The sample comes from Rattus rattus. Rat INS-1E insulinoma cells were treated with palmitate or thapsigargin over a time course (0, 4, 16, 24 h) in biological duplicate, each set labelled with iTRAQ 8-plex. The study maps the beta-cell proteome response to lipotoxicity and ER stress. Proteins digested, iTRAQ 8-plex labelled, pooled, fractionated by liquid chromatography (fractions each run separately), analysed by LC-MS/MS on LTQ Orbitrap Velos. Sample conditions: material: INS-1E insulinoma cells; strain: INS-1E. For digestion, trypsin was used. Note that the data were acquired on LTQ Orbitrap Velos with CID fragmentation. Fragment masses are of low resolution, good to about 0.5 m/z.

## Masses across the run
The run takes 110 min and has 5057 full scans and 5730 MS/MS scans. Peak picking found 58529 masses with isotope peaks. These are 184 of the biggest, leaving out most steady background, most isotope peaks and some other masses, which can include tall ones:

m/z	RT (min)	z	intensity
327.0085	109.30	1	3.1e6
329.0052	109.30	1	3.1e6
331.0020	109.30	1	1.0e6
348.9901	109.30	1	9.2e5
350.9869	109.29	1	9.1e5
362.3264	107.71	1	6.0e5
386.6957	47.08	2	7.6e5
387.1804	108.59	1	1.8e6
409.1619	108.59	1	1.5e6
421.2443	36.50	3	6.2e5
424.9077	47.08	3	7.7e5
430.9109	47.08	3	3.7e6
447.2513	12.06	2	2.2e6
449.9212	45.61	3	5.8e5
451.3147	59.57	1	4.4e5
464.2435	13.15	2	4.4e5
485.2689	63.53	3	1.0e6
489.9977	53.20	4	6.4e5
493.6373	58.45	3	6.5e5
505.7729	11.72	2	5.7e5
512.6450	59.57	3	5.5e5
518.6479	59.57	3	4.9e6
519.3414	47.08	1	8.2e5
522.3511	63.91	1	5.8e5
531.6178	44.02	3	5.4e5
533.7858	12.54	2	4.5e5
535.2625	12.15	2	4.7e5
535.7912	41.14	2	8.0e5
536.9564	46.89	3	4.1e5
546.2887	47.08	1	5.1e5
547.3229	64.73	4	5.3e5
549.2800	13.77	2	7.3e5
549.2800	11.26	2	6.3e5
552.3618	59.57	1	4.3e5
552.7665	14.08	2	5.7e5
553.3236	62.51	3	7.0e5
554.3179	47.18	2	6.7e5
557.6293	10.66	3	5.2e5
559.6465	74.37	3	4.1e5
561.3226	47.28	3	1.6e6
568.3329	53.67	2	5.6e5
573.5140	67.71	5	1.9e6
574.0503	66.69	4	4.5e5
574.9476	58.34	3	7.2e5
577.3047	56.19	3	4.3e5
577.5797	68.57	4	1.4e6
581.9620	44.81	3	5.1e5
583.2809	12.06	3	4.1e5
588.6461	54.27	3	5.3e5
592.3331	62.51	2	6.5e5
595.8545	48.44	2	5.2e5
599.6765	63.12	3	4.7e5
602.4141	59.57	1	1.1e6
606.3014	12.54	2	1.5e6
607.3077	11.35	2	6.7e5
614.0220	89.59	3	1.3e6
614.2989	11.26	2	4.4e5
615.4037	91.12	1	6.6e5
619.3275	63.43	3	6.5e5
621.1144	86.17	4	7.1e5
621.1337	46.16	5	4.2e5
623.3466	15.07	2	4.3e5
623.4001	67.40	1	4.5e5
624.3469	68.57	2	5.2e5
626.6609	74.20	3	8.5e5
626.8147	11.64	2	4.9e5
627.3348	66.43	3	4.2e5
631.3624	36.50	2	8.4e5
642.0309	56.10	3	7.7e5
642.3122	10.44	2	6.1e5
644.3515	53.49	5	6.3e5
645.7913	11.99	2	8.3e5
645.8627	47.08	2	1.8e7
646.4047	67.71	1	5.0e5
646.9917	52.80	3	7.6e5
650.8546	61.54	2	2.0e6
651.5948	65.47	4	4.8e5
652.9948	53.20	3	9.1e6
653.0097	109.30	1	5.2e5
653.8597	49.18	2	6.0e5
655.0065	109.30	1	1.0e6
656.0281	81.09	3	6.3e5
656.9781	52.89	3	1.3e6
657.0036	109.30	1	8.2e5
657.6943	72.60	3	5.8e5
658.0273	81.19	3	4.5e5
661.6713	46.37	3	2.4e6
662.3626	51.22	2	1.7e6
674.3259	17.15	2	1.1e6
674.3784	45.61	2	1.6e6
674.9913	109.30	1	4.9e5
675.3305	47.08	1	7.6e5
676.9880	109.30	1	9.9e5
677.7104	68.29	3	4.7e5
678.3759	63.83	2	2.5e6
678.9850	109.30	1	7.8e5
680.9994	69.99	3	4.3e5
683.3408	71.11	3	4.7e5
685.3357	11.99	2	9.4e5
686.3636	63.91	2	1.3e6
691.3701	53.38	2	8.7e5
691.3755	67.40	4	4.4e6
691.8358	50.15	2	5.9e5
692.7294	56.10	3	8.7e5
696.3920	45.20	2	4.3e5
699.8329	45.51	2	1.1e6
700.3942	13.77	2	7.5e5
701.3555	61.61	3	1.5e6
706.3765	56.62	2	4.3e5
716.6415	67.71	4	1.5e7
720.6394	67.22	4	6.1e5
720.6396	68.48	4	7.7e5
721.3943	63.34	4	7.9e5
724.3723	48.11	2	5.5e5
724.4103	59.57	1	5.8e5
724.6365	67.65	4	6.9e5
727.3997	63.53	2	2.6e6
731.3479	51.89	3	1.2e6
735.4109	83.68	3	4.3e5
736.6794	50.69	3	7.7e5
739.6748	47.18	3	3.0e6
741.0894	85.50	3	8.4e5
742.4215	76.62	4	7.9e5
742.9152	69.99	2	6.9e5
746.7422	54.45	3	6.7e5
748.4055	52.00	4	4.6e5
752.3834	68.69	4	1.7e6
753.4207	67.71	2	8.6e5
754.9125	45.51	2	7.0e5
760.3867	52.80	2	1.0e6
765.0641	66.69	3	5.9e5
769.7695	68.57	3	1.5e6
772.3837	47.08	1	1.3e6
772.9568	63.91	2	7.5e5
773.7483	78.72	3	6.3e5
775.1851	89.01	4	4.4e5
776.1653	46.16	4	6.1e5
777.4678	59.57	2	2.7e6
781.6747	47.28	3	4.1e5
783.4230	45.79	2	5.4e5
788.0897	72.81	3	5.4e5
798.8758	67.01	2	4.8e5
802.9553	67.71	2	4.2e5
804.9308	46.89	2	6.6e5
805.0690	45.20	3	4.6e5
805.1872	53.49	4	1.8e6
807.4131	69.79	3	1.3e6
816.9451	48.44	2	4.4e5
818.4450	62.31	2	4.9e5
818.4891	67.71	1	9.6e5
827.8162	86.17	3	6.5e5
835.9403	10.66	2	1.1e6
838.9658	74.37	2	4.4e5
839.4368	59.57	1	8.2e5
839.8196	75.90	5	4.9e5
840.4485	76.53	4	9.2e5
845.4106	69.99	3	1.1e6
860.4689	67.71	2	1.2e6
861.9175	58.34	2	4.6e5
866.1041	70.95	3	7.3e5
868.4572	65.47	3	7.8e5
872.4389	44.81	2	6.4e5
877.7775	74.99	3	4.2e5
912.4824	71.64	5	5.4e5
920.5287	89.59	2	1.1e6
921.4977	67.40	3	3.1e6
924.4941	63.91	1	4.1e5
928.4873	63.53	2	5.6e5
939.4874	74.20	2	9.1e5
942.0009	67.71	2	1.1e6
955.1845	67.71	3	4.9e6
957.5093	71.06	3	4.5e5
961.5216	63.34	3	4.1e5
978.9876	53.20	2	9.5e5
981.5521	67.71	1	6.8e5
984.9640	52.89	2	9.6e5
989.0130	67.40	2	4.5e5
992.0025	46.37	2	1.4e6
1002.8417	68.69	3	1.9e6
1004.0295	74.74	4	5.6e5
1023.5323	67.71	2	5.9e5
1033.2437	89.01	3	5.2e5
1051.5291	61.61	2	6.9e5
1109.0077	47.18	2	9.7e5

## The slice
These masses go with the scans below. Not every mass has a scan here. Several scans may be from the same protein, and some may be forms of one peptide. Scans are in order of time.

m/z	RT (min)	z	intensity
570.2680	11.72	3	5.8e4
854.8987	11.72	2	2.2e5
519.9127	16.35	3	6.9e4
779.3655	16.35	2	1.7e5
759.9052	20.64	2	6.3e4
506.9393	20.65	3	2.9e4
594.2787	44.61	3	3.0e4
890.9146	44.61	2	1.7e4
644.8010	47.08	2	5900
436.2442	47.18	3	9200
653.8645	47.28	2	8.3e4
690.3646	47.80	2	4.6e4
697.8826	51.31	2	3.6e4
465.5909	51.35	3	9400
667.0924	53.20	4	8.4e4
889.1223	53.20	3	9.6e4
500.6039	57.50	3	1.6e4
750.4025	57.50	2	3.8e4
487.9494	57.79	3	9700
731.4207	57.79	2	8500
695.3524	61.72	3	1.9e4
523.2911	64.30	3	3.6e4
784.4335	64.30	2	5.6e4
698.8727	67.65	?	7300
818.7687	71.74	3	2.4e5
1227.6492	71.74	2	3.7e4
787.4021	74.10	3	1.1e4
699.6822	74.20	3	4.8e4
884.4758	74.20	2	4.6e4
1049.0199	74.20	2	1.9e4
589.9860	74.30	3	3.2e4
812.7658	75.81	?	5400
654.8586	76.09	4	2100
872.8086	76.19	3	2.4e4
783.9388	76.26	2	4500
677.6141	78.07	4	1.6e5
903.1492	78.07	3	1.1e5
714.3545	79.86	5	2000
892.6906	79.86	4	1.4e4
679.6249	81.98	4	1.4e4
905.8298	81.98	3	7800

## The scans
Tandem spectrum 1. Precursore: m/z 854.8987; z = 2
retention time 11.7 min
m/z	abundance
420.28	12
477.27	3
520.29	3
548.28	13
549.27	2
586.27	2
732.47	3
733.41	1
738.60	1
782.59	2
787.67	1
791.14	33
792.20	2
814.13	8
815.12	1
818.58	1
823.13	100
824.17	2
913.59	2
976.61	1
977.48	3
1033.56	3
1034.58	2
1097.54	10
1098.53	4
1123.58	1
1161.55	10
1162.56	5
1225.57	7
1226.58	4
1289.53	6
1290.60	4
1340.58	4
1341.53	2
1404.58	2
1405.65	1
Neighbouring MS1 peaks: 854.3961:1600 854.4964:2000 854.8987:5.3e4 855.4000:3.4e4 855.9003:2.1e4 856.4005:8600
Interpreted peaks: b3 = 548.28, b1 = 420.28, y10 = 1161.55, y12 = 1289.53, y10 isotope = 1162.56, y12 isotope = 1290.60, a3 = 520.29, b5 = 732.47, b2 = 477.27, y8 = 977.48, y5 = 586.27, b3 isotope = 549.27, b8 = 1123.58
Possible identities:
#1 [+304.2054]-DGAPSPM[+15.9949]M[+15.9949]PNEAR	high
Protein: DNA-directed RNA polymerase subunit beta (Polr2b, A6JCV0, Rattus norvegicus)

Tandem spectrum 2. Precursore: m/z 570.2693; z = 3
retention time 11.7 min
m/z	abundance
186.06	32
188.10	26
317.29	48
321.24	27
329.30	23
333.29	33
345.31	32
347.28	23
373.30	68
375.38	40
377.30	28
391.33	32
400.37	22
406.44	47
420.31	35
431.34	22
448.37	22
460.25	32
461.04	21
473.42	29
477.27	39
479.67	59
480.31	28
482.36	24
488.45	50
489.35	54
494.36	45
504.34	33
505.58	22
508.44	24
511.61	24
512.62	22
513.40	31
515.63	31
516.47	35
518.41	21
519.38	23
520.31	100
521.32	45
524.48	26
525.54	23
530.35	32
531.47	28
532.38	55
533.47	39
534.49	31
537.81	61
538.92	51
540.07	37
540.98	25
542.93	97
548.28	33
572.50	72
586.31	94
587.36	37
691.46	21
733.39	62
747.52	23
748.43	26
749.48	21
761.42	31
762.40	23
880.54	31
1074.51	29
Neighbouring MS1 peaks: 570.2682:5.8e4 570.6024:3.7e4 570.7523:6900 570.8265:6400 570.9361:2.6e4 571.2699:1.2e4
The same neutral mass as scan 1, at another charge and at about the same time. The peaks in common include scan 1's b1, b2, b3 and y5.
Interpreted peaks: a3 = 520.31, y5 = 586.31, y6 = 733.39, y4 or y8++ = 489.35, b6-H2O++ = 406.44, y3 = 375.38, b2 = 477.27, y5 isotope = 587.36, b1 = 420.31, b3 = 548.28, b3-H2O = 530.35, y7 = 880.54, y3++ = 188.10
Possible identities:
#1 [+304.2054]-DGAPSPM[+15.9949]M[+15.9949]PNEAR	high
Protein: DNA-directed RNA polymerase subunit beta (Polr2b, A6JCV0, Rattus norvegicus)

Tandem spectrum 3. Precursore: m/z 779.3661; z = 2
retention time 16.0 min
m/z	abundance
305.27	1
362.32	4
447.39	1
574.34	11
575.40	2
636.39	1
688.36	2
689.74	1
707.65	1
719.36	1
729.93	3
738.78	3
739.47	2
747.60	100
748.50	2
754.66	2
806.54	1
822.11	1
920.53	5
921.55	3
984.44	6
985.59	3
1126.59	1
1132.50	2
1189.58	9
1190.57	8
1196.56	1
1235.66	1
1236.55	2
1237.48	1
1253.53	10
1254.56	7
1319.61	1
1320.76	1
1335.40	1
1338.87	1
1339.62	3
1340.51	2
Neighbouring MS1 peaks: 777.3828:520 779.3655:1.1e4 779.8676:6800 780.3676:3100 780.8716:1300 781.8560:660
Interpreted peaks: a5 = 747.60, b3 = 574.34, b10 = 1254.56, y9 = 984.44, b1 = 362.32, y9 isotope = 985.59, b3 isotope = 575.40
Possible identities:
#1 [+304.2054]-GPDNSM[+15.9949]GFGAER	fairly high
Protein: Cold shock domain-containing protein E1 (Csde1, P18395, Rattus norvegicus)

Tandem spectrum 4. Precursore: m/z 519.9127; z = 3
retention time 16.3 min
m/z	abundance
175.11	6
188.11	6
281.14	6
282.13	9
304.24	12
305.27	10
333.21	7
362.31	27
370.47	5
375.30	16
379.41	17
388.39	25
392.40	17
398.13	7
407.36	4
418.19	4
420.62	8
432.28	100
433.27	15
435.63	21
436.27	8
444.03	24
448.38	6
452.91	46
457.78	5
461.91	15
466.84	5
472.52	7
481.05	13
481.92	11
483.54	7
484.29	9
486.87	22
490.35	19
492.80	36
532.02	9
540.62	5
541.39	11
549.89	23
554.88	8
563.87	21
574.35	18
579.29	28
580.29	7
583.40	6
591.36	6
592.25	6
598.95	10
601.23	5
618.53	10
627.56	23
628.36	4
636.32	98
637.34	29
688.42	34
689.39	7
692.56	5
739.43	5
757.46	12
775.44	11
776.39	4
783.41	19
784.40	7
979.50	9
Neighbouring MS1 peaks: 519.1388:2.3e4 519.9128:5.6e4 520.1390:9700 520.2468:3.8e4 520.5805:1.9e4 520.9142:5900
Interpreted peaks: y4 = 432.28, y6 = 636.32, b6-H2O++ = 452.91, y9++ = 492.80, b4 = 688.42, y6 isotope = 637.34, y5 = 579.29, b1 = 362.31, b5++ = 388.39, b8++ = 563.87, y8++ = 435.63, b7++ = 490.35, y7 = 783.41, b3 = 574.35, y7++ = 392.40, y3 = 375.30, y4 isotope = 433.27, b6++ = 461.91, b5-H2O = 757.46, y2 = 304.24, b5 = 775.44, y10-H2O++ = 541.39, y11++ = 598.95, b7 = 979.50, b8-H2O++ = 554.88, b4 isotope = 689.39, y7 isotope = 784.40, y5 isotope = 580.29, y3++ = 188.11, b9-H2O++ = 583.40, b9++ = 592.25, y1 = 175.11, b11++ = 692.56, b5 isotope = 776.39
Possible identities:
#1 [+304.2054]-GPDNSM[+15.9949]GFGAER	high
Protein: Cold shock domain-containing protein E1 (Csde1, P18395, Rattus norvegicus)

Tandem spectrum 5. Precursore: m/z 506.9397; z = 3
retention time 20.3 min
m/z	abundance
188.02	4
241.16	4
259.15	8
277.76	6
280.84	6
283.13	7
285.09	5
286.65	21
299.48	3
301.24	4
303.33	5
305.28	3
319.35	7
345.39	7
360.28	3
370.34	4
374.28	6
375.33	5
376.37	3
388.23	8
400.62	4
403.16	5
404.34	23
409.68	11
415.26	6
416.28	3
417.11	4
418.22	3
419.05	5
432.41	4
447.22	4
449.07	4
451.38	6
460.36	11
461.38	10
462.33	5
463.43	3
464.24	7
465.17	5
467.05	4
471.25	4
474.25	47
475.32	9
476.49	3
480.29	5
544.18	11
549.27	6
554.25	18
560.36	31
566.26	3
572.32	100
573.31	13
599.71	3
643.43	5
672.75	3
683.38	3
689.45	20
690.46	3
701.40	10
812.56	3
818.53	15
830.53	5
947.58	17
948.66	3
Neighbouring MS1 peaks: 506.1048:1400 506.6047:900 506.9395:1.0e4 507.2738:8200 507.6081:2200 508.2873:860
Interpreted peaks: y5 = 572.32, b6++ = 474.25, b3 = 560.36, b1 = 404.34, y5++ = 286.65, b4 = 689.45, b6 = 947.58, b5 = 818.53, b5++ = 409.68, y6 = 701.40, y4 = 475.32, y3 = 374.28, y2 = 303.33, y7 = 830.53, y8++ = 480.29, b6 isotope = 948.66, y4 isotope = 476.49, b4 isotope = 690.46
Possible identities:
#1 [+304.2054]-VGVEEEPTAQR	high
Protein: Marker of proliferation Ki-67 (Mki67, D4A0Y6, Rattus norvegicus)

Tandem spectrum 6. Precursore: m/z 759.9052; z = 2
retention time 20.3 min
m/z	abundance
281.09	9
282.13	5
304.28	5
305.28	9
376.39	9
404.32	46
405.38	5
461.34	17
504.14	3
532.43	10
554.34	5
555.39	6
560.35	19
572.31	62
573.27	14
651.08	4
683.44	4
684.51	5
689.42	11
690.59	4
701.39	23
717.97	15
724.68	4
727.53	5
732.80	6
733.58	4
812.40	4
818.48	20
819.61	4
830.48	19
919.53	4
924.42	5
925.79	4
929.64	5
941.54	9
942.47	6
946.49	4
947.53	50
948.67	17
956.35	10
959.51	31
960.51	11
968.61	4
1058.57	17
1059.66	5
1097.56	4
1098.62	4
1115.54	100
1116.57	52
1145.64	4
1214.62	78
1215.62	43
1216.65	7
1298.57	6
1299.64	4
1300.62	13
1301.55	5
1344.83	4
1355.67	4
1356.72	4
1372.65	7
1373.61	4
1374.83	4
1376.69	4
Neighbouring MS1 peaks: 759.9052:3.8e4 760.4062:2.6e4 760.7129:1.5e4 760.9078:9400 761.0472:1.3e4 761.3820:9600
Same neutral mass as scan 5, at another charge and at about the same time. Shared peaks include that scan's b1, b3, b4, b5, b6, y5, y6 and y7.
Interpreted peaks: y10 = 1115.54, y5 = 572.31, y10 isotope = 1116.57, b6 = 947.53, b1 = 404.32, y8 = 959.51, y6 = 701.39, b5 = 818.48, y7 = 830.48, b3 = 560.35, b2 = 461.34, y9 = 1058.57, b6 isotope = 948.67, y5 isotope = 573.27, b4 = 689.42, y8 isotope = 960.51, a3 = 532.43, a1 = 376.39, y8-H2O = 941.54, b9 = 1216.65, y5-NH3 = 555.39, y9 isotope = 1059.66, b6-H2O = 929.64, y5-H2O = 554.34, b1 isotope = 405.38, y7-H2O = 812.40, y10-H2O = 1097.56, b5 isotope = 819.61, a6 = 919.53, b4 isotope = 690.59, b10 = 1344.83, y6-H2O = 683.44, b8 = 1145.64
Possible identities:
#1 [+304.2054]-VGVEEEPTAQR	high
Protein: Marker of proliferation Ki-67 (Mki67, D4A0Y6, Rattus norvegicus)

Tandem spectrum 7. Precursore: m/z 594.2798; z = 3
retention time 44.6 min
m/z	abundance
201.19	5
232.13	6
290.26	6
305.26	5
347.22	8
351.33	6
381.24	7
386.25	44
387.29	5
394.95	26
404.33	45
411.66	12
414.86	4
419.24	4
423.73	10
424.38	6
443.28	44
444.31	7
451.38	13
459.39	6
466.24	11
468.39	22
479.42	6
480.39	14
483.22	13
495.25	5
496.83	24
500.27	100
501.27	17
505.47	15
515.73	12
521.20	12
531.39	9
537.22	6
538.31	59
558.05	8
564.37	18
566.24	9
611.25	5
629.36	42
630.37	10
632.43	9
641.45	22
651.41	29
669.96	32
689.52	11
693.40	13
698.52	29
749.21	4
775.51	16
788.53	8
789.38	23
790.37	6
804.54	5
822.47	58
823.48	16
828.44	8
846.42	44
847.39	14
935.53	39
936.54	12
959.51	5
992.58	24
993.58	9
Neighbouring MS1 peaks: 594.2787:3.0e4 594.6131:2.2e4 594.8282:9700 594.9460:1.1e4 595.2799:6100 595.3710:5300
Interpreted peaks: y6 = 500.27, b4 = 822.47, b1 = 404.33, y5 = 443.28, y4 = 386.25, y9 = 846.42, y7 = 629.36, b5 = 935.53, b9++ = 669.96, b10++ = 698.52, b6 = 992.58, y8 = 789.38, b8++ = 641.45, b2 = 564.37, y6 isotope = 501.27, b12++ = 775.51, b4 isotope = 823.48, y10++ = 480.39, y9 isotope = 847.39, b3 = 693.40, b5 isotope = 936.54, y13++ or b10-H2O++ = 689.52, y9++ = 423.73, y7 isotope = 630.37, b6 isotope = 993.58, b8-H2O++ = 632.43, y9-H2O = 828.44, y5 isotope = 444.31, y8 isotope = 790.37, y2 = 232.13, y4 isotope = 387.29, y10 = 959.51, y9-H2O++ = 414.86
Possible identities:
#1 [+304.2054]-VC[+57.0215]EELGC[+57.0215]EGGPGGR	high
Protein: ATP-dependent RNA helicase DHX29 (Dhx29, D3ZHW0, Rattus norvegicus)

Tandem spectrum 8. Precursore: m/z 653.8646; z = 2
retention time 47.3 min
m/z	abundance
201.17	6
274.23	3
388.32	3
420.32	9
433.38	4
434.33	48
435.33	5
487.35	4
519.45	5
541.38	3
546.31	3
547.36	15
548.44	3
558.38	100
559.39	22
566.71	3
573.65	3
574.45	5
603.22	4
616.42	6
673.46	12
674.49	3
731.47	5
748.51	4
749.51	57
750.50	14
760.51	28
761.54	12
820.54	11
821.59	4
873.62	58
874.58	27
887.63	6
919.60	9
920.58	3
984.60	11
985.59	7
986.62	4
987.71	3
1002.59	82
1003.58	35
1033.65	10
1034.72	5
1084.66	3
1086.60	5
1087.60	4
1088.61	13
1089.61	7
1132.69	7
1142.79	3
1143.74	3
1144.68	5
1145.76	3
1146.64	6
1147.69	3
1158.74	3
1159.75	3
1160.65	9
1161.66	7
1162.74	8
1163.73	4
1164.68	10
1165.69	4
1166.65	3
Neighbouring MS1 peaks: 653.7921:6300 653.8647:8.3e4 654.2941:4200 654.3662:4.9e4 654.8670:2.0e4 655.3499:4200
Interpreted peaks: y5 = 558.38, y8 = 873.62, b4 = 749.51, b1 = 434.33, y7 = 760.51, y8 isotope = 874.58, y5 isotope = 559.39, b2 = 547.36, b4 isotope = 750.50, y6 = 673.46, y7 isotope = 761.54, b5 = 820.54, b7 = 1033.65, b6 = 919.60, b8 = 1132.69, b3-H2O = 616.42, b1 isotope = 435.33, b4-H2O = 731.47, b7 isotope = 1034.72, a2 = 519.45, b5 isotope = 821.59, y4 = 487.35, b6 isotope = 920.58, y6 isotope = 674.49, y2 = 274.23, y5-NH3 = 541.38, y3 = 388.32, b2 isotope = 548.44
Possible identities:
#1 [+304.2054]-ELSDAVNVR	high
Protein: Tax1-binding protein 1 homolog (Tax1bp1, Q66HA4, Rattus norvegicus)

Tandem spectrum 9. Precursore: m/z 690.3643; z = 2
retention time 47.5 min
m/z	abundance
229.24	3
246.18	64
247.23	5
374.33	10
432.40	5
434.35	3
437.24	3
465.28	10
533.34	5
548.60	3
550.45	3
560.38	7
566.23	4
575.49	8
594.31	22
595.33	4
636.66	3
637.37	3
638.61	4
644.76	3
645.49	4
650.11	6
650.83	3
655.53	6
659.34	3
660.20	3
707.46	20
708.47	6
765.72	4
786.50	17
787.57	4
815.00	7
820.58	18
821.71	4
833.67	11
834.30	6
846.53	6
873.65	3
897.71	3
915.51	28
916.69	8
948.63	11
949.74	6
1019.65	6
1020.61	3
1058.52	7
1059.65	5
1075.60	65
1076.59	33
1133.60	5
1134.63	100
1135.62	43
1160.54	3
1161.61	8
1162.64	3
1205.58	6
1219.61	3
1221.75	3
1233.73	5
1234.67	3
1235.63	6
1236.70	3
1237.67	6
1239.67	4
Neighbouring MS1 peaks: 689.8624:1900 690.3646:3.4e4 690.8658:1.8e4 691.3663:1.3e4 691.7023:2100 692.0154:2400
Interpreted peaks: b7 = 1134.63, y2 = 246.18, b7 isotope = 1135.62, y8 = 915.51, b2 = 594.31, b3 = 707.46, b4 = 820.58, y7 = 786.50, b5 = 948.63, b1 = 465.28, y8 isotope = 916.69, y5 = 560.38, b5 isotope = 949.74, b6 = 1019.65, b8 = 1205.58, b3 isotope = 708.47, y4 = 432.40, b4 isotope = 821.71, y7 isotope = 787.57, b2 isotope = 595.33, y2-NH3 = 229.24, b6 isotope = 1020.61, a1 = 437.24
Possible identities:
#1 [+304.2054]-C[+57.0215]EILQADAR	high
Protein: Kelch-like ECH-associated protein 1 (Keap1, P57790, Rattus norvegicus)

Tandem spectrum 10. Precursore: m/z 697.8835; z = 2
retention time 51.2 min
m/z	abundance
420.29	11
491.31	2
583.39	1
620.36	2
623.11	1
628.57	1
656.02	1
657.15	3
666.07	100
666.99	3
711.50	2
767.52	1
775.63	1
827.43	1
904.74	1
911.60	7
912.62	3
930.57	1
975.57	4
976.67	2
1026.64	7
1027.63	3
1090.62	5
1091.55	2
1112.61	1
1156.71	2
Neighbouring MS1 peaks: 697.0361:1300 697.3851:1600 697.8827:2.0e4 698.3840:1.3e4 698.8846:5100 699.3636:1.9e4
Interpreted peaks: b1 = 420.29, b7-NH3 = 1090.62, y8 = 975.57, b7-NH3 isotope = 1091.55, b3 = 620.36, b4 = 767.52
Possible identities:
#1 [+304.2054]-DAEM[+15.9949]VQLLR	fairly high
Protein: NF-kappa-B inhibitor beta (Nfkbib, Q9JIA3, Rattus norvegicus)

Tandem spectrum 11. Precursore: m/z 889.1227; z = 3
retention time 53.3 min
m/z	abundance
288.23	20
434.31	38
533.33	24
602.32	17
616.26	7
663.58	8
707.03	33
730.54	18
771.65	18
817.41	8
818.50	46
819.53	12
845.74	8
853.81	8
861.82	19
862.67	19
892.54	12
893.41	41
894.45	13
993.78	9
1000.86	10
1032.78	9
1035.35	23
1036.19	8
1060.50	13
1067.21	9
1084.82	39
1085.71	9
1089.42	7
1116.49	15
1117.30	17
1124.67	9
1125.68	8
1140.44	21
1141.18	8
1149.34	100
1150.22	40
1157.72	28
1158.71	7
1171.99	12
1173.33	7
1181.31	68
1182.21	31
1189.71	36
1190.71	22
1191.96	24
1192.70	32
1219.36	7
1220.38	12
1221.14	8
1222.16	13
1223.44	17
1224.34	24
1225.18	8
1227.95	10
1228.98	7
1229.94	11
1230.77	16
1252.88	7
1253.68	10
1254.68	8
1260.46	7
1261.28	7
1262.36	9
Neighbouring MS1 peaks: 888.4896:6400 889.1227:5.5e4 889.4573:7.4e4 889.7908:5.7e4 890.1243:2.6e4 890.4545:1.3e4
Interpreted peaks: y7 = 893.41, b1 = 434.31, b15++ = 1189.71, y9++ = 707.03, b2 = 533.33, y2 = 288.23, y10++ = 771.65, y6 = 730.54, y5 = 602.32, y7 isotope = 894.45, y12++ = 892.54, b8 = 1253.68, b12++ = 1032.78, y14++ = 993.78, y15++ = 1067.21, b7 = 1124.67, b8 isotope = 1254.68, y8++ = 663.58, b13++ = 1089.42
Possible identities:
#1 [+304.2054]-EVM[+15.9949]SDLEESK[+304.2054]YQNAELR	high
Protein: AMP deaminase 2 (Ampd2, Q02356, Rattus norvegicus)

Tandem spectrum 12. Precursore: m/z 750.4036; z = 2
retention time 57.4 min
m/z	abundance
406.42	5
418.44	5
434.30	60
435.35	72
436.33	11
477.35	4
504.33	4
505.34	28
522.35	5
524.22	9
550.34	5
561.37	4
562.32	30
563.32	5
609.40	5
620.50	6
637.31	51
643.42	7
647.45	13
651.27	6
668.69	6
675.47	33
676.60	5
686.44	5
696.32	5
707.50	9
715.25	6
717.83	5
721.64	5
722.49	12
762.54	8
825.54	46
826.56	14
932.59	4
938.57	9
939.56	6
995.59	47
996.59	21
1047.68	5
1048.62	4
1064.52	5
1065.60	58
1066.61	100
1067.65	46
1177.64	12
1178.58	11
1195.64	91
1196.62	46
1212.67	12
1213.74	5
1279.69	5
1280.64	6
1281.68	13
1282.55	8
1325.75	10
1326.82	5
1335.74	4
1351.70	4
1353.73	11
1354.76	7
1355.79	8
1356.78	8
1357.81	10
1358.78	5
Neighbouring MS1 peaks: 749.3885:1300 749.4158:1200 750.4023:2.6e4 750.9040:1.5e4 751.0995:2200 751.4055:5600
Interpreted peaks: y10 = 1066.61, y3 = 435.35, b1 = 434.30, b8 = 1065.60, y9 = 995.59, y10 isotope = 1067.65, y7 = 825.54, b4 = 675.47, b3 = 562.32, b2 = 505.34, y9 isotope = 996.59, y7 isotope = 826.56, a4 = 647.45, b9 = 1212.67, y3 isotope = 436.33, b10 = 1325.75, y8 = 938.57, b5 = 762.54, y8 isotope = 939.56, b4 isotope = 676.60, y4 = 550.34, b9 isotope = 1213.74, b8-H2O = 1047.68, b10 isotope = 1326.82, a1 = 406.42, b3 isotope = 563.32, b7-H2O = 932.59, a2 = 477.35
Possible identities:
#1 [+304.2054]-EAGISSTDFIR	high
Protein: Methionine--tRNA ligase, mitochondrial (Mars2, D4A9V7, Rattus norvegicus)

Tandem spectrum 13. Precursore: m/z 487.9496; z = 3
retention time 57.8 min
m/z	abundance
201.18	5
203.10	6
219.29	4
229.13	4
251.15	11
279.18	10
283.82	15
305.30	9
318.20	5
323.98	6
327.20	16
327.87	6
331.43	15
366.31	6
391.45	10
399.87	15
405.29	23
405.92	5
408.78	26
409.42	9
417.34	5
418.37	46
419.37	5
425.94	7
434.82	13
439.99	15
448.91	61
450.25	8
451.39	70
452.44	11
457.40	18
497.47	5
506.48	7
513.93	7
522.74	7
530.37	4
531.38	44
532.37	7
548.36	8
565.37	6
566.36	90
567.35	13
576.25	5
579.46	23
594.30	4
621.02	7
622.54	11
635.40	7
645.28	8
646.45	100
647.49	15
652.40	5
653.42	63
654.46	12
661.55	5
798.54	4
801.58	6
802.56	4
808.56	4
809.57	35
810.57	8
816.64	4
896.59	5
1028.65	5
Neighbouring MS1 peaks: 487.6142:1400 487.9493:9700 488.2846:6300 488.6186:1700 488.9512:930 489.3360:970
Interpreted peaks: b3 = 646.45, y2 = 566.36, y1 = 451.39, y3 = 653.42, b5++ = 448.91, b1 = 418.37, b2 = 531.38, b4 = 809.57, y4++ = 408.78, b4++ = 405.29, y5-H2O++ = 457.40, y3++ = 327.20, y4-H2O++ = 399.87, y2++ = 283.82, b3 isotope = 647.49, b5-H2O++ = 439.99, y2 isotope = 567.35, y3 isotope = 654.46, y1 isotope = 452.44, b4 isotope = 810.57, y2-H2O = 548.36, b6++ = 506.48, y3-H2O = 635.40, y6++ = 522.74, b2 isotope = 532.37, b5 = 896.59, b1 isotope = 419.37
Possible identities:
#1 [+304.2054]-LLDYSDK[+304.2054]	high
Protein: Leucine rich repeat containing 40 (Lrrc40, A0A8I6GL58, Rattus norvegicus)

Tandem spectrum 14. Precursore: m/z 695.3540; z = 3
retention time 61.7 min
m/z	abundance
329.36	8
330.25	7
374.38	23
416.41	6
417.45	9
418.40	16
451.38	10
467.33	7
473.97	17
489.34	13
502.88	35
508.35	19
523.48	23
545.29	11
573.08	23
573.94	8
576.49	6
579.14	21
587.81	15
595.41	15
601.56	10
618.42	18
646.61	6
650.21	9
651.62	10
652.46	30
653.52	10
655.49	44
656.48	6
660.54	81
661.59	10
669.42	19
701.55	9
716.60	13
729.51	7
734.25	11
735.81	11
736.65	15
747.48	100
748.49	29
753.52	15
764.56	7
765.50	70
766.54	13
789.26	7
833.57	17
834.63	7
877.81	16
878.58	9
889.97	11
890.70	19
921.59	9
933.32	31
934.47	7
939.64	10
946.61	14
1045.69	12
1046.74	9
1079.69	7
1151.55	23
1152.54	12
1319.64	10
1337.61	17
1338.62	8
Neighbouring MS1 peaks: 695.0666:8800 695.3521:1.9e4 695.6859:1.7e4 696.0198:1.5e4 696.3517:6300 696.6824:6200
Interpreted peaks: y7 = 747.48, y13++ = 660.54, b4 = 765.50, b6 = 933.32, y7 isotope = 748.49, y11 = 1151.55, y5 or b9-H2O++ = 579.14, b10++ = 669.42, b3 = 618.42, b10 = 1337.61, b1 = 418.40, b12++ = 753.52, b9++ = 587.81, b16-H2O++ = 946.61, b2 = 489.34, b4 isotope = 766.54, y11 isotope = 1152.54, y14++ = 734.25, y13 = 1319.64, y6 = 650.21, b10 isotope = 1338.62, y7-H2O = 729.51, b6++ = 467.33, b6 isotope = 934.47, y4 = 416.41, y11++ = 576.49
Possible identities:
#1 [+304.2054]-LAEM[+15.9949]PAD[-18.0106]SGYPAYLGAR	low
#2 [+304.2054]-LAEM[+15.9949]PADS[-18.0106]GYPAYLGAR	very low
Positional isomers that this scan does not fully resolve.
Protein: V-type proton ATPase catalytic subunit A (Atp6v1a, A0A1W2Q641, Rattus norvegicus)

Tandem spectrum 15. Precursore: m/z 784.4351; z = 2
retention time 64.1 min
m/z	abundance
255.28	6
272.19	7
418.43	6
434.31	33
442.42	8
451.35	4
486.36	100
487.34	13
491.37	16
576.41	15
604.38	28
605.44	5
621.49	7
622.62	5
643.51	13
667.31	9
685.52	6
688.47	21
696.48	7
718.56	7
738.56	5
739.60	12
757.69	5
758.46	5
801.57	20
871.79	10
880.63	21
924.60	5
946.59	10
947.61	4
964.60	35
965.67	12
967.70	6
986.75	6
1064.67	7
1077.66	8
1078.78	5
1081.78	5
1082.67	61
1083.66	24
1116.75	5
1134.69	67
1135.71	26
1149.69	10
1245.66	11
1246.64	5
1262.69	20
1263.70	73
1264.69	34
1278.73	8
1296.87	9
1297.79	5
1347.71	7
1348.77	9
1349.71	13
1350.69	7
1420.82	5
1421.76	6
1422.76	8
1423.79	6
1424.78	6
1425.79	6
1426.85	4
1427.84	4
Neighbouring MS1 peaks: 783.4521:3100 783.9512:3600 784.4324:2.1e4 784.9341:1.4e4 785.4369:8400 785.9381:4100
Interpreted peaks: y4 = 486.36, y10 = 1134.69, b7 = 1082.67, y8 = 964.60, b1 = 434.31, b3 = 604.38, y10 isotope = 1135.71, b7 isotope = 1083.66, b5 = 880.63, y6 = 688.47, y7 = 801.57, b2 = 491.37, a3 = 576.41, y4 isotope = 487.34, y8 isotope = 965.67, a4 = 739.60, y8-H2O = 946.59, b9 = 1296.87, b9-H2O = 1278.73, y9 = 1077.66, b7-H2O = 1064.67, y2 = 272.19, y2-NH3 = 255.28, b6 = 967.70, y10-H2O = 1116.75, b9 isotope = 1297.79, b3 isotope = 605.44, y9 isotope = 1078.78
Possible identities:
#1 [+304.2054]-EGLYLSDTLPR	high
Protein: Pleckstrin homology-like domain, family B, member 2 (Phldb2, D4A779, Rattus norvegicus)

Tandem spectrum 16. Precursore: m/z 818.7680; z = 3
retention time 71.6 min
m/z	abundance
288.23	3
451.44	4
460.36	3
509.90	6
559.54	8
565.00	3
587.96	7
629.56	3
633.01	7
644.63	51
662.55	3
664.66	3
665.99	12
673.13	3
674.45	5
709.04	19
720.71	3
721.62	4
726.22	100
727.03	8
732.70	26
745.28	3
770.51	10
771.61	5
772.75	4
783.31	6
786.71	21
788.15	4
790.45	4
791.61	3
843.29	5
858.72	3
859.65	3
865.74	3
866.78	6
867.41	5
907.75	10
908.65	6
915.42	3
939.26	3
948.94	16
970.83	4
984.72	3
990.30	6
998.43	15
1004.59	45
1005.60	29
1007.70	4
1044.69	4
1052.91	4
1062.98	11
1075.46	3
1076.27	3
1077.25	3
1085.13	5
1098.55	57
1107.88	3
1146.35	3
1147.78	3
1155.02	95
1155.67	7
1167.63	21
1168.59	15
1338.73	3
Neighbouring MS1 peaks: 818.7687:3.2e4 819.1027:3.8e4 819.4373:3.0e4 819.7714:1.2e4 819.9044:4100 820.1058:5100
Interpreted peaks: b11++ = 726.22, b19++ = 1155.02, b18++ = 1098.55, b10++ = 644.63, y9 = 1004.59, y9 isotope = 1005.60, y10 = 1167.63, b15++ = 948.94, y10 isotope = 1168.59, b16++ = 998.43, b17++ = 1062.98, y8 = 907.75, y5 or b8++ = 559.54, b9++ = 587.96, y8 isotope = 908.65, y4 = 460.36
Possible identities:
#1 [+304.2054]-GRLDSGQVGLYPANYVEAIQ	high
Protein: Protein kinase C and casein kinase substrate in neurons 2 protein (Pacsin2, Q9QY17, Rattus norvegicus)

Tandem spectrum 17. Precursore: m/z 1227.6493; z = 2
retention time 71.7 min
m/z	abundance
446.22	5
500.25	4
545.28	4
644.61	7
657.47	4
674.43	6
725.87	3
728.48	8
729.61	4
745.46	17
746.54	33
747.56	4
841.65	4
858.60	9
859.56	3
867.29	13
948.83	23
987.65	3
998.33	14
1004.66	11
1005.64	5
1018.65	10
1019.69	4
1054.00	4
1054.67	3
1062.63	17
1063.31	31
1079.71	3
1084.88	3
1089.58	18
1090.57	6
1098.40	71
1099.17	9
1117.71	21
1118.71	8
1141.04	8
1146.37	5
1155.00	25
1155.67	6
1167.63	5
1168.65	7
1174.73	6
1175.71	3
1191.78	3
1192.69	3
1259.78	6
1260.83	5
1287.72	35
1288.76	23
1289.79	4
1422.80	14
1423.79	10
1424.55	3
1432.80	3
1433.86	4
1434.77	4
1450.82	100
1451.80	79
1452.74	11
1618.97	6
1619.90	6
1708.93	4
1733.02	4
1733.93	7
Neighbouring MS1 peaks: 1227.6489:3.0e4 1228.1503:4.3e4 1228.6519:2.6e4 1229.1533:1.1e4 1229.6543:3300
Same neutral mass as scan 16, in a different charge state and at about the same time. Recurring here: that scan's b15++, b16++, b17++, b18++, b19++, y9 and y10.
Interpreted peaks: b11 = 1450.82, b11 isotope = 1451.80, b18++ = 1098.40, b10 = 1287.72, b4 = 746.54, b19++ = 1155.00, b15++ = 948.83, b10 isotope = 1288.76, b8 = 1117.71, b17++ = 1062.63, b16++ = 998.33, a11 = 1422.80, b14++ = 867.29, y9 = 1004.66, b7 = 1018.65, b4-H2O = 728.48, b8 isotope = 1118.71, b13 = 1618.97, a10 = 1259.78, b13 isotope = 1619.90, b9 = 1174.73, y10 = 1167.63, y9 isotope = 1005.64, b11-NH3 isotope = 1434.77, b11-NH3 = 1433.86, b4 isotope = 747.56, b7 isotope = 1019.69, y16 = 1708.93, b14 = 1733.02, b2-H2O = 500.25, b9 isotope = 1175.71, b11-H2O = 1432.80
Possible identities:
#1 [+304.2054]-GRLDSGQVGLYPANYVEAIQ	high
Protein: Protein kinase C and casein kinase substrate in neurons 2 protein (Pacsin2, Q9QY17, Rattus norvegicus)

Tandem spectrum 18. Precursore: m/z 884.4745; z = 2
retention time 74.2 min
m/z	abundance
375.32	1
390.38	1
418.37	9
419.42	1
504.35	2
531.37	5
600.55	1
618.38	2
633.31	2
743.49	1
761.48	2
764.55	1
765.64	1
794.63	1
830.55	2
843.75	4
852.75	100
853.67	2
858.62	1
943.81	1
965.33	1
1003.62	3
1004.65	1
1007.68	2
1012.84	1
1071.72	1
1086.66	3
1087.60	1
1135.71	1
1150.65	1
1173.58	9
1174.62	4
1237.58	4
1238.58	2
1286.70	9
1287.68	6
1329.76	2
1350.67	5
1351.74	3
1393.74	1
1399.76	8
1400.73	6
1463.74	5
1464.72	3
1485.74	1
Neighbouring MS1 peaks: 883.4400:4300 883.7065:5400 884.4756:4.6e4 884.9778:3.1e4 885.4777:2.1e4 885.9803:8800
Interpreted peaks: b1 = 418.37, y11 = 1350.67, b2 = 531.37, y10 = 1237.58, y11 isotope = 1351.74, y8 = 1003.62, y5 = 633.31, b3 = 618.38, y4 = 504.35, y10 isotope = 1238.58, a1 = 390.38, b7 = 1135.71, y3 = 375.32, b9 = 1393.74, y8 isotope = 1004.65, b1 isotope = 419.42
Possible identities:
#1 [+304.2054]-LLSM[+15.9949]ELQEELSR	fairly high
Protein: Canopy 4 homolog (Zebrafish) (Cnpy4, B1WC84, Rattus norvegicus)

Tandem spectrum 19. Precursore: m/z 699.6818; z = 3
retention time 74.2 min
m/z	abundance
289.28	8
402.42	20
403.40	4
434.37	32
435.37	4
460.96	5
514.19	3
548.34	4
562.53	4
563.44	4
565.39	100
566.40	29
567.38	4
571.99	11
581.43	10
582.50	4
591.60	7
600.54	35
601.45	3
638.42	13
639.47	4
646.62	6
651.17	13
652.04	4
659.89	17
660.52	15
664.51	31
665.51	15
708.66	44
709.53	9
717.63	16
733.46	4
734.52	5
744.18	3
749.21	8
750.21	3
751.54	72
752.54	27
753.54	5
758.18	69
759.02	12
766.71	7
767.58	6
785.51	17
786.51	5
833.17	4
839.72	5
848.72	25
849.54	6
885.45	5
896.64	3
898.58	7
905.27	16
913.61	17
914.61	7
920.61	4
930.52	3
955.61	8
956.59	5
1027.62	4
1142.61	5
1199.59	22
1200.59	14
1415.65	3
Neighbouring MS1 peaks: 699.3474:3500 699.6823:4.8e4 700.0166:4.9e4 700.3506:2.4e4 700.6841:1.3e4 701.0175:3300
Interpreted peaks: y4 = 565.39, y6 = 751.54, b11-H2O++ = 758.18, b10-H2O++ = 708.66, b8++ = 600.54, b1 = 434.37, y5 = 664.51, y4 isotope = 566.40, y6 isotope = 752.54, b12++ = 848.72, b8 = 1199.59, y3 = 402.42, b5 = 913.61, b4 = 785.51, b10++ = 717.63, b13++ = 905.27, y5 isotope = 665.51, b8 isotope = 1200.59, b3 = 638.42, b7++ = 571.99, b2 = 581.43, y8 = 955.61, y2 = 289.28, b5 isotope = 914.61, y7 = 898.58, y8 isotope = 956.59, y6-NH3 = 734.52, b4 isotope = 786.51, b7 = 1142.61, b6 = 1027.62, y3 isotope = 403.40, b1 isotope = 435.37, b3 isotope = 639.47, b2 isotope = 582.50, y4-NH3 = 548.34, y6-H2O = 733.46
Possible identities:
#1 [+304.2054]-EFGFQNN[+0.9840]GFSVYINR	high
Protein: Nuclear protein localization protein 4 homolog (Nploc4, Q9ES54, Rattus norvegicus)

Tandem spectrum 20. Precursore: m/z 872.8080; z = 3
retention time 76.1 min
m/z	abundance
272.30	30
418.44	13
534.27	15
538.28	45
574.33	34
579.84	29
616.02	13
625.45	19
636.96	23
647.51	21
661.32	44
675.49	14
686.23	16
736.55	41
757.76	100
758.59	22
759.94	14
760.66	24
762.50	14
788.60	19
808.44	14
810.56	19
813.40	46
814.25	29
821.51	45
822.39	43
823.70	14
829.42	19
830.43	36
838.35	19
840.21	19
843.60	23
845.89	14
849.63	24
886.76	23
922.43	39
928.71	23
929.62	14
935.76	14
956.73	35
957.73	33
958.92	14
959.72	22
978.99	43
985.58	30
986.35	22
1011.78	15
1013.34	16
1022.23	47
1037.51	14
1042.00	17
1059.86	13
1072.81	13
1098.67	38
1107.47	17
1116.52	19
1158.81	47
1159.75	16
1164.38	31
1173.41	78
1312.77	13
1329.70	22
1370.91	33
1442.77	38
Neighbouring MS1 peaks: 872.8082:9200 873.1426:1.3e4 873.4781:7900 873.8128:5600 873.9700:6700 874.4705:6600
Interpreted peaks: b20++ = 1173.41, b17++ = 1022.23, b8 = 1158.81, y6 = 661.32, b16++ = 978.99, b4 = 736.55, b15++ = 922.43, y5 = 574.33, b10 = 1370.91, b20-H2O++ = 1164.38, y2 = 272.30, b5 = 849.63, b6-H2O = 928.71, b14++ = 886.76, b19++ = 1116.52, b13++ = 829.42, b19-H2O++ = 1107.47, b17-H2O++ = 1013.34, b8 isotope = 1159.75, b10++ = 686.23, b7 = 1059.86
Possible identities:
#1 [+304.2054]-NTSEIPLVLVGTQDAISSTNPR	fairly high
Protein: ArfGAP with GTPase domain, ankyrin repeat and PH domain 1 (Agap1, A0A8I6AWZ3, Rattus norvegicus)

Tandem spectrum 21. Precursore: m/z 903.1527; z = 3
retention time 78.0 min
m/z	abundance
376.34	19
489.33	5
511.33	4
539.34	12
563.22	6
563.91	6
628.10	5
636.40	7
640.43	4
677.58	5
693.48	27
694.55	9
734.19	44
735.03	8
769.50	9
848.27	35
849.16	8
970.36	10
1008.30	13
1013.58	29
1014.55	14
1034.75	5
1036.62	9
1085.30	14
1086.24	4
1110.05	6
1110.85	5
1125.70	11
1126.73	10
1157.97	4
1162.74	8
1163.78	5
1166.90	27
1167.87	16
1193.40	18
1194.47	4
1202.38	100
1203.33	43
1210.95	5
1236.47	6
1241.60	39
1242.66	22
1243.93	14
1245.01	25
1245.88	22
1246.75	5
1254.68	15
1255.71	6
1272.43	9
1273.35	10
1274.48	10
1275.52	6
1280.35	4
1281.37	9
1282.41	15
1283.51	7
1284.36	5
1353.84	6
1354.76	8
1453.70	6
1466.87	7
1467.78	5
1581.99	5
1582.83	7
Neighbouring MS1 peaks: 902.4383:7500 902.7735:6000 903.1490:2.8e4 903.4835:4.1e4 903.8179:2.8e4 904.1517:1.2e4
Interpreted peaks: y10++ = 734.19, b8 = 1241.60, y12++ = 848.27, b6 = 1013.58, y17++ = 1166.90, y6 = 693.48, b8 isotope = 1242.66, b1 = 376.34, y8 = 1254.68, b6 isotope = 1014.55, y16++ = 1085.30, b12++ = 1008.30, b2 = 539.34, y7 = 1125.70, y14++ = 970.36, b13++ = 1036.62, y6 isotope = 694.55, b4 = 769.50, b9 = 1354.76, y5 = 636.40, y10 = 1466.87, b11 = 1582.83, b10 = 1453.70, y9 = 1353.84, b14++ = 1110.05, y8 isotope = 1255.71, y10 isotope = 1467.78, y4 = 489.33, y15++ = 1034.75, y9++ = 677.58, b16++ = 1210.95, y8++ = 628.10, y11 = 1581.99, b3 = 640.43, a2 = 511.33
Possible identities:
#1 [+304.2054]-AYTEEDLDLVEK[+304.2054]GFSNLR	high
Protein: C-1-tetrahydrofolate synthase, cytoplasmic (Mthfd1, P27653, Rattus norvegicus)

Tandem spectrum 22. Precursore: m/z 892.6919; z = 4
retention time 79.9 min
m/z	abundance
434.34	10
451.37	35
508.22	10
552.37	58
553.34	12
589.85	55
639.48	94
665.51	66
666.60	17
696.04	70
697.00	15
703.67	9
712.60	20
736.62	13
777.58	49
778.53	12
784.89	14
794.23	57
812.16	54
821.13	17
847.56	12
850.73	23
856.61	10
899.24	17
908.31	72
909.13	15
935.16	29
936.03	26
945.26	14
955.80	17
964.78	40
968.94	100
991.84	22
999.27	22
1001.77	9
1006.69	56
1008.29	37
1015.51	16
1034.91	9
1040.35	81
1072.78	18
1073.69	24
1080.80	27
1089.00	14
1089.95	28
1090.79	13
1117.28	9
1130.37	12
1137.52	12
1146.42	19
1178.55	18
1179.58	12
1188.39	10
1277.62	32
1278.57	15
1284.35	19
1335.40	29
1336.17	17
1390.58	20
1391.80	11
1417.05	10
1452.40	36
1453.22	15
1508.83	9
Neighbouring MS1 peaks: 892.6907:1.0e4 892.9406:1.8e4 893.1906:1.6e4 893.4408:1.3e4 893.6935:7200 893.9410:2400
Interpreted peaks: b8++ = 639.48, y13++ = 908.31, b9++ = 696.04, y3 = 665.51, y2 = 552.37, y11++ = 794.23, b10++ = 777.58, y14++ = 964.78, y15++ = 1008.29, b22++ = 1452.40, y1 = 451.37, b8 = 1277.62, b20++ = 1335.40, b13++ = 935.16, y16++ = 1089.95, y12++ = 850.73, b14++ = 991.84, y10++ = 712.60, b9 = 1390.58, y17++ = 1146.42, b7 = 1178.55, y3 isotope = 666.60, b6 = 1015.51, b8 isotope = 1278.57, y4 = 736.62, y2 isotope = 553.34, b7 isotope = 1179.58, b16++ = 1130.37, b1 = 434.34, b21++ = 1417.05, b23++ = 1508.83
Possible identities:
#1 [+304.2054]-EASM[+15.9949]M[+15.9949]EYVLYSLDLYNDSAHYALTK[+304.2054]	high
Protein: Cytoplasmic FMR1-interacting protein (Cyfip1, A0ABK0LKV3, Rattus norvegicus)

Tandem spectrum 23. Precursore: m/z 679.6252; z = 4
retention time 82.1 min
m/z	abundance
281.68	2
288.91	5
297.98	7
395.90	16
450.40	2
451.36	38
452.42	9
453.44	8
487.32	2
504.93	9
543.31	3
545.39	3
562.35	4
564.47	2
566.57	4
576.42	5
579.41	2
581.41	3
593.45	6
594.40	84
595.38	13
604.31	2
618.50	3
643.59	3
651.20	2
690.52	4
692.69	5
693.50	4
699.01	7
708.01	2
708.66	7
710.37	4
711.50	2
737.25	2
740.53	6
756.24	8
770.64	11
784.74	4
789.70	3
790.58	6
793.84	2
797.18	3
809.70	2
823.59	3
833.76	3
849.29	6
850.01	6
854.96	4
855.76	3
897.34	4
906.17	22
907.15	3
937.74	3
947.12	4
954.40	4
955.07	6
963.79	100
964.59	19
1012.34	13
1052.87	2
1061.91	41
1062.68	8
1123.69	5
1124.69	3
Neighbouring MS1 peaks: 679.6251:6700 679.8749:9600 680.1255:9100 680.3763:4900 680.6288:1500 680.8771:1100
Interpreted peaks: y1 = 451.36, b13++ = 906.17, b10++ = 770.64, b6++ = 504.93, y10++ = 740.53, b3 = 710.37, y14++ = 947.12, y11++ = 797.18, b2 = 581.41, b4 = 823.59, b3 isotope = 711.50
Possible identities:
#1 [+304.2054]-FEELNADLFRGTLEPVEK[+304.2054]	high
Protein: Heat shock-related 70 kDa protein 2 (Hspa2, P14659, Rattus norvegicus)

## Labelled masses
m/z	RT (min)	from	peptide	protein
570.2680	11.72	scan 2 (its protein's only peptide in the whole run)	[+304.2054]-DGAPSPM[+15.9949]M[+15.9949]PNEAR	Polr2b (rests on one peptide)
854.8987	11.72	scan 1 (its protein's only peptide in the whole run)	[+304.2054]-DGAPSPM[+15.9949]M[+15.9949]PNEAR	Polr2b (rests on one peptide)
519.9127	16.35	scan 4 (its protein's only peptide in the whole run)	[+304.2054]-GPDNSM[+15.9949]GFGAER	Csde1 (rests on one peptide)
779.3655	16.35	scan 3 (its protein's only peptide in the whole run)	[+304.2054]-GPDNSM[+15.9949]GFGAER	Csde1 (rests on one peptide)
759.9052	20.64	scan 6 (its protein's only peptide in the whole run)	[+304.2054]-VGVEEEPTAQR	Mki67 (rests on one peptide)
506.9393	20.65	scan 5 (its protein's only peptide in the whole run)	[+304.2054]-VGVEEEPTAQR	Mki67 (rests on one peptide)
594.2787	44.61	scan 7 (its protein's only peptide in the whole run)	[+304.2054]-VC[+57.0215]EELGC[+57.0215]EGGPGGR	Dhx29 (rests on one peptide)
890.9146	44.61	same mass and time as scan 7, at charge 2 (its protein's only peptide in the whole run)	[+304.2054]-VC[+57.0215]EELGC[+57.0215]EGGPGGR	Dhx29 (rests on one peptide)
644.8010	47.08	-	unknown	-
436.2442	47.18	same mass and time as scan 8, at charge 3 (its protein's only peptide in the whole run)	[+304.2054]-ELSDAVNVR	Tax1bp1 (rests on one peptide)
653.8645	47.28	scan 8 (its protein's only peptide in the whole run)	[+304.2054]-ELSDAVNVR	Tax1bp1 (rests on one peptide)
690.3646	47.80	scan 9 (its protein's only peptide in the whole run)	[+304.2054]-C[+57.0215]EILQADAR	Keap1 (rests on one peptide)
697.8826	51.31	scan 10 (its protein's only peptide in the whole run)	[+304.2054]-DAEM[+15.9949]VQLLR	Nfkbib (rests on one peptide)
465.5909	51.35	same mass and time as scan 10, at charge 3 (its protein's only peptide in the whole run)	[+304.2054]-DAEM[+15.9949]VQLLR	Nfkbib (rests on one peptide)
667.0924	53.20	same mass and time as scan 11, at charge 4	[+304.2054]-EVM[+15.9949]SDLEESK[+304.2054]YQNAELR	Ampd2
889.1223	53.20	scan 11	[+304.2054]-EVM[+15.9949]SDLEESK[+304.2054]YQNAELR	Ampd2
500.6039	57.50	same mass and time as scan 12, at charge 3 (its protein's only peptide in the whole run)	[+304.2054]-EAGISSTDFIR	Mars2 (rests on one peptide)
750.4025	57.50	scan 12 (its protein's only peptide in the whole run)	[+304.2054]-EAGISSTDFIR	Mars2 (rests on one peptide)
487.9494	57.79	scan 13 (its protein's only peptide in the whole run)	[+304.2054]-LLDYSDK[+304.2054]	Lrrc40 (rests on one peptide)
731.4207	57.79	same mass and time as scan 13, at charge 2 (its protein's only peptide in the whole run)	[+304.2054]-LLDYSDK[+304.2054]	Lrrc40 (rests on one peptide)
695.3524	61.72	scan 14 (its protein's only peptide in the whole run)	[+304.2054]-LAEM[+15.9949]PAD[-18.0106]SGYPAYLGAR (site uncertain)	Atp6v1a (rests on one peptide)
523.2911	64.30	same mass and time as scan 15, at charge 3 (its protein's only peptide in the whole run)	[+304.2054]-EGLYLSDTLPR	Phldb2 (rests on one peptide)
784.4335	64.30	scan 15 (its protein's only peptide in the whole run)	[+304.2054]-EGLYLSDTLPR	Phldb2 (rests on one peptide)
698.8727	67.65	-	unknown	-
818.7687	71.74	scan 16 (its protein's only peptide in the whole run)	[+304.2054]-GRLDSGQVGLYPANYVEAIQ	Pacsin2 (rests on one peptide)
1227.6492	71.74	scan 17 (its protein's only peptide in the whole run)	[+304.2054]-GRLDSGQVGLYPANYVEAIQ	Pacsin2 (rests on one peptide)
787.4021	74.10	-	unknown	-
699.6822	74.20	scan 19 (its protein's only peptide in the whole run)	[+304.2054]-EFGFQNN[+0.9840]GFSVYINR	Nploc4 (rests on one peptide)
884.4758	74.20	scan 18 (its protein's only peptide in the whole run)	[+304.2054]-LLSM[+15.9949]ELQEELSR	Cnpy4 (rests on one peptide)
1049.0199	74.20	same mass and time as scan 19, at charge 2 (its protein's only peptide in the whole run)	[+304.2054]-EFGFQNN[+0.9840]GFSVYINR	Nploc4 (rests on one peptide)
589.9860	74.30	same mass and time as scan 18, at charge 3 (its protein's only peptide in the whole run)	[+304.2054]-LLSM[+15.9949]ELQEELSR	Cnpy4 (rests on one peptide)
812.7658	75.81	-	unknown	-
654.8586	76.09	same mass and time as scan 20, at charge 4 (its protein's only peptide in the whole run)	[+304.2054]-NTSEIPLVLVGTQDAISSTNPR	Agap1 (rests on one peptide)
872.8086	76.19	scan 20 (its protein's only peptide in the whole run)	[+304.2054]-NTSEIPLVLVGTQDAISSTNPR	Agap1 (rests on one peptide)
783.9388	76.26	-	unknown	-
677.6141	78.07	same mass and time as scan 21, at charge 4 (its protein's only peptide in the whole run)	[+304.2054]-AYTEEDLDLVEK[+304.2054]GFSNLR	Mthfd1 (rests on one peptide)
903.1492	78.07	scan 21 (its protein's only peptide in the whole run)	[+304.2054]-AYTEEDLDLVEK[+304.2054]GFSNLR	Mthfd1 (rests on one peptide)
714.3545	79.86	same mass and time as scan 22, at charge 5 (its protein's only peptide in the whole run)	[+304.2054]-EASM[+15.9949]M[+15.9949]EYVLYSLDLYNDSAHYALTK[+304.2054]	Cyfip1 (rests on one peptide)
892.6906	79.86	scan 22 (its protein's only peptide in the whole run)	[+304.2054]-EASM[+15.9949]M[+15.9949]EYVLYSLDLYNDSAHYALTK[+304.2054]	Cyfip1 (rests on one peptide)
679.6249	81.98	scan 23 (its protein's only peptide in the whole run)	[+304.2054]-FEELNADLFRGTLEPVEK[+304.2054]	Hspa2 (rests on one peptide)
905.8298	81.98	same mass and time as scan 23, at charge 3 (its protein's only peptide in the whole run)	[+304.2054]-FEELNADLFRGTLEPVEK[+304.2054]	Hspa2 (rests on one peptide)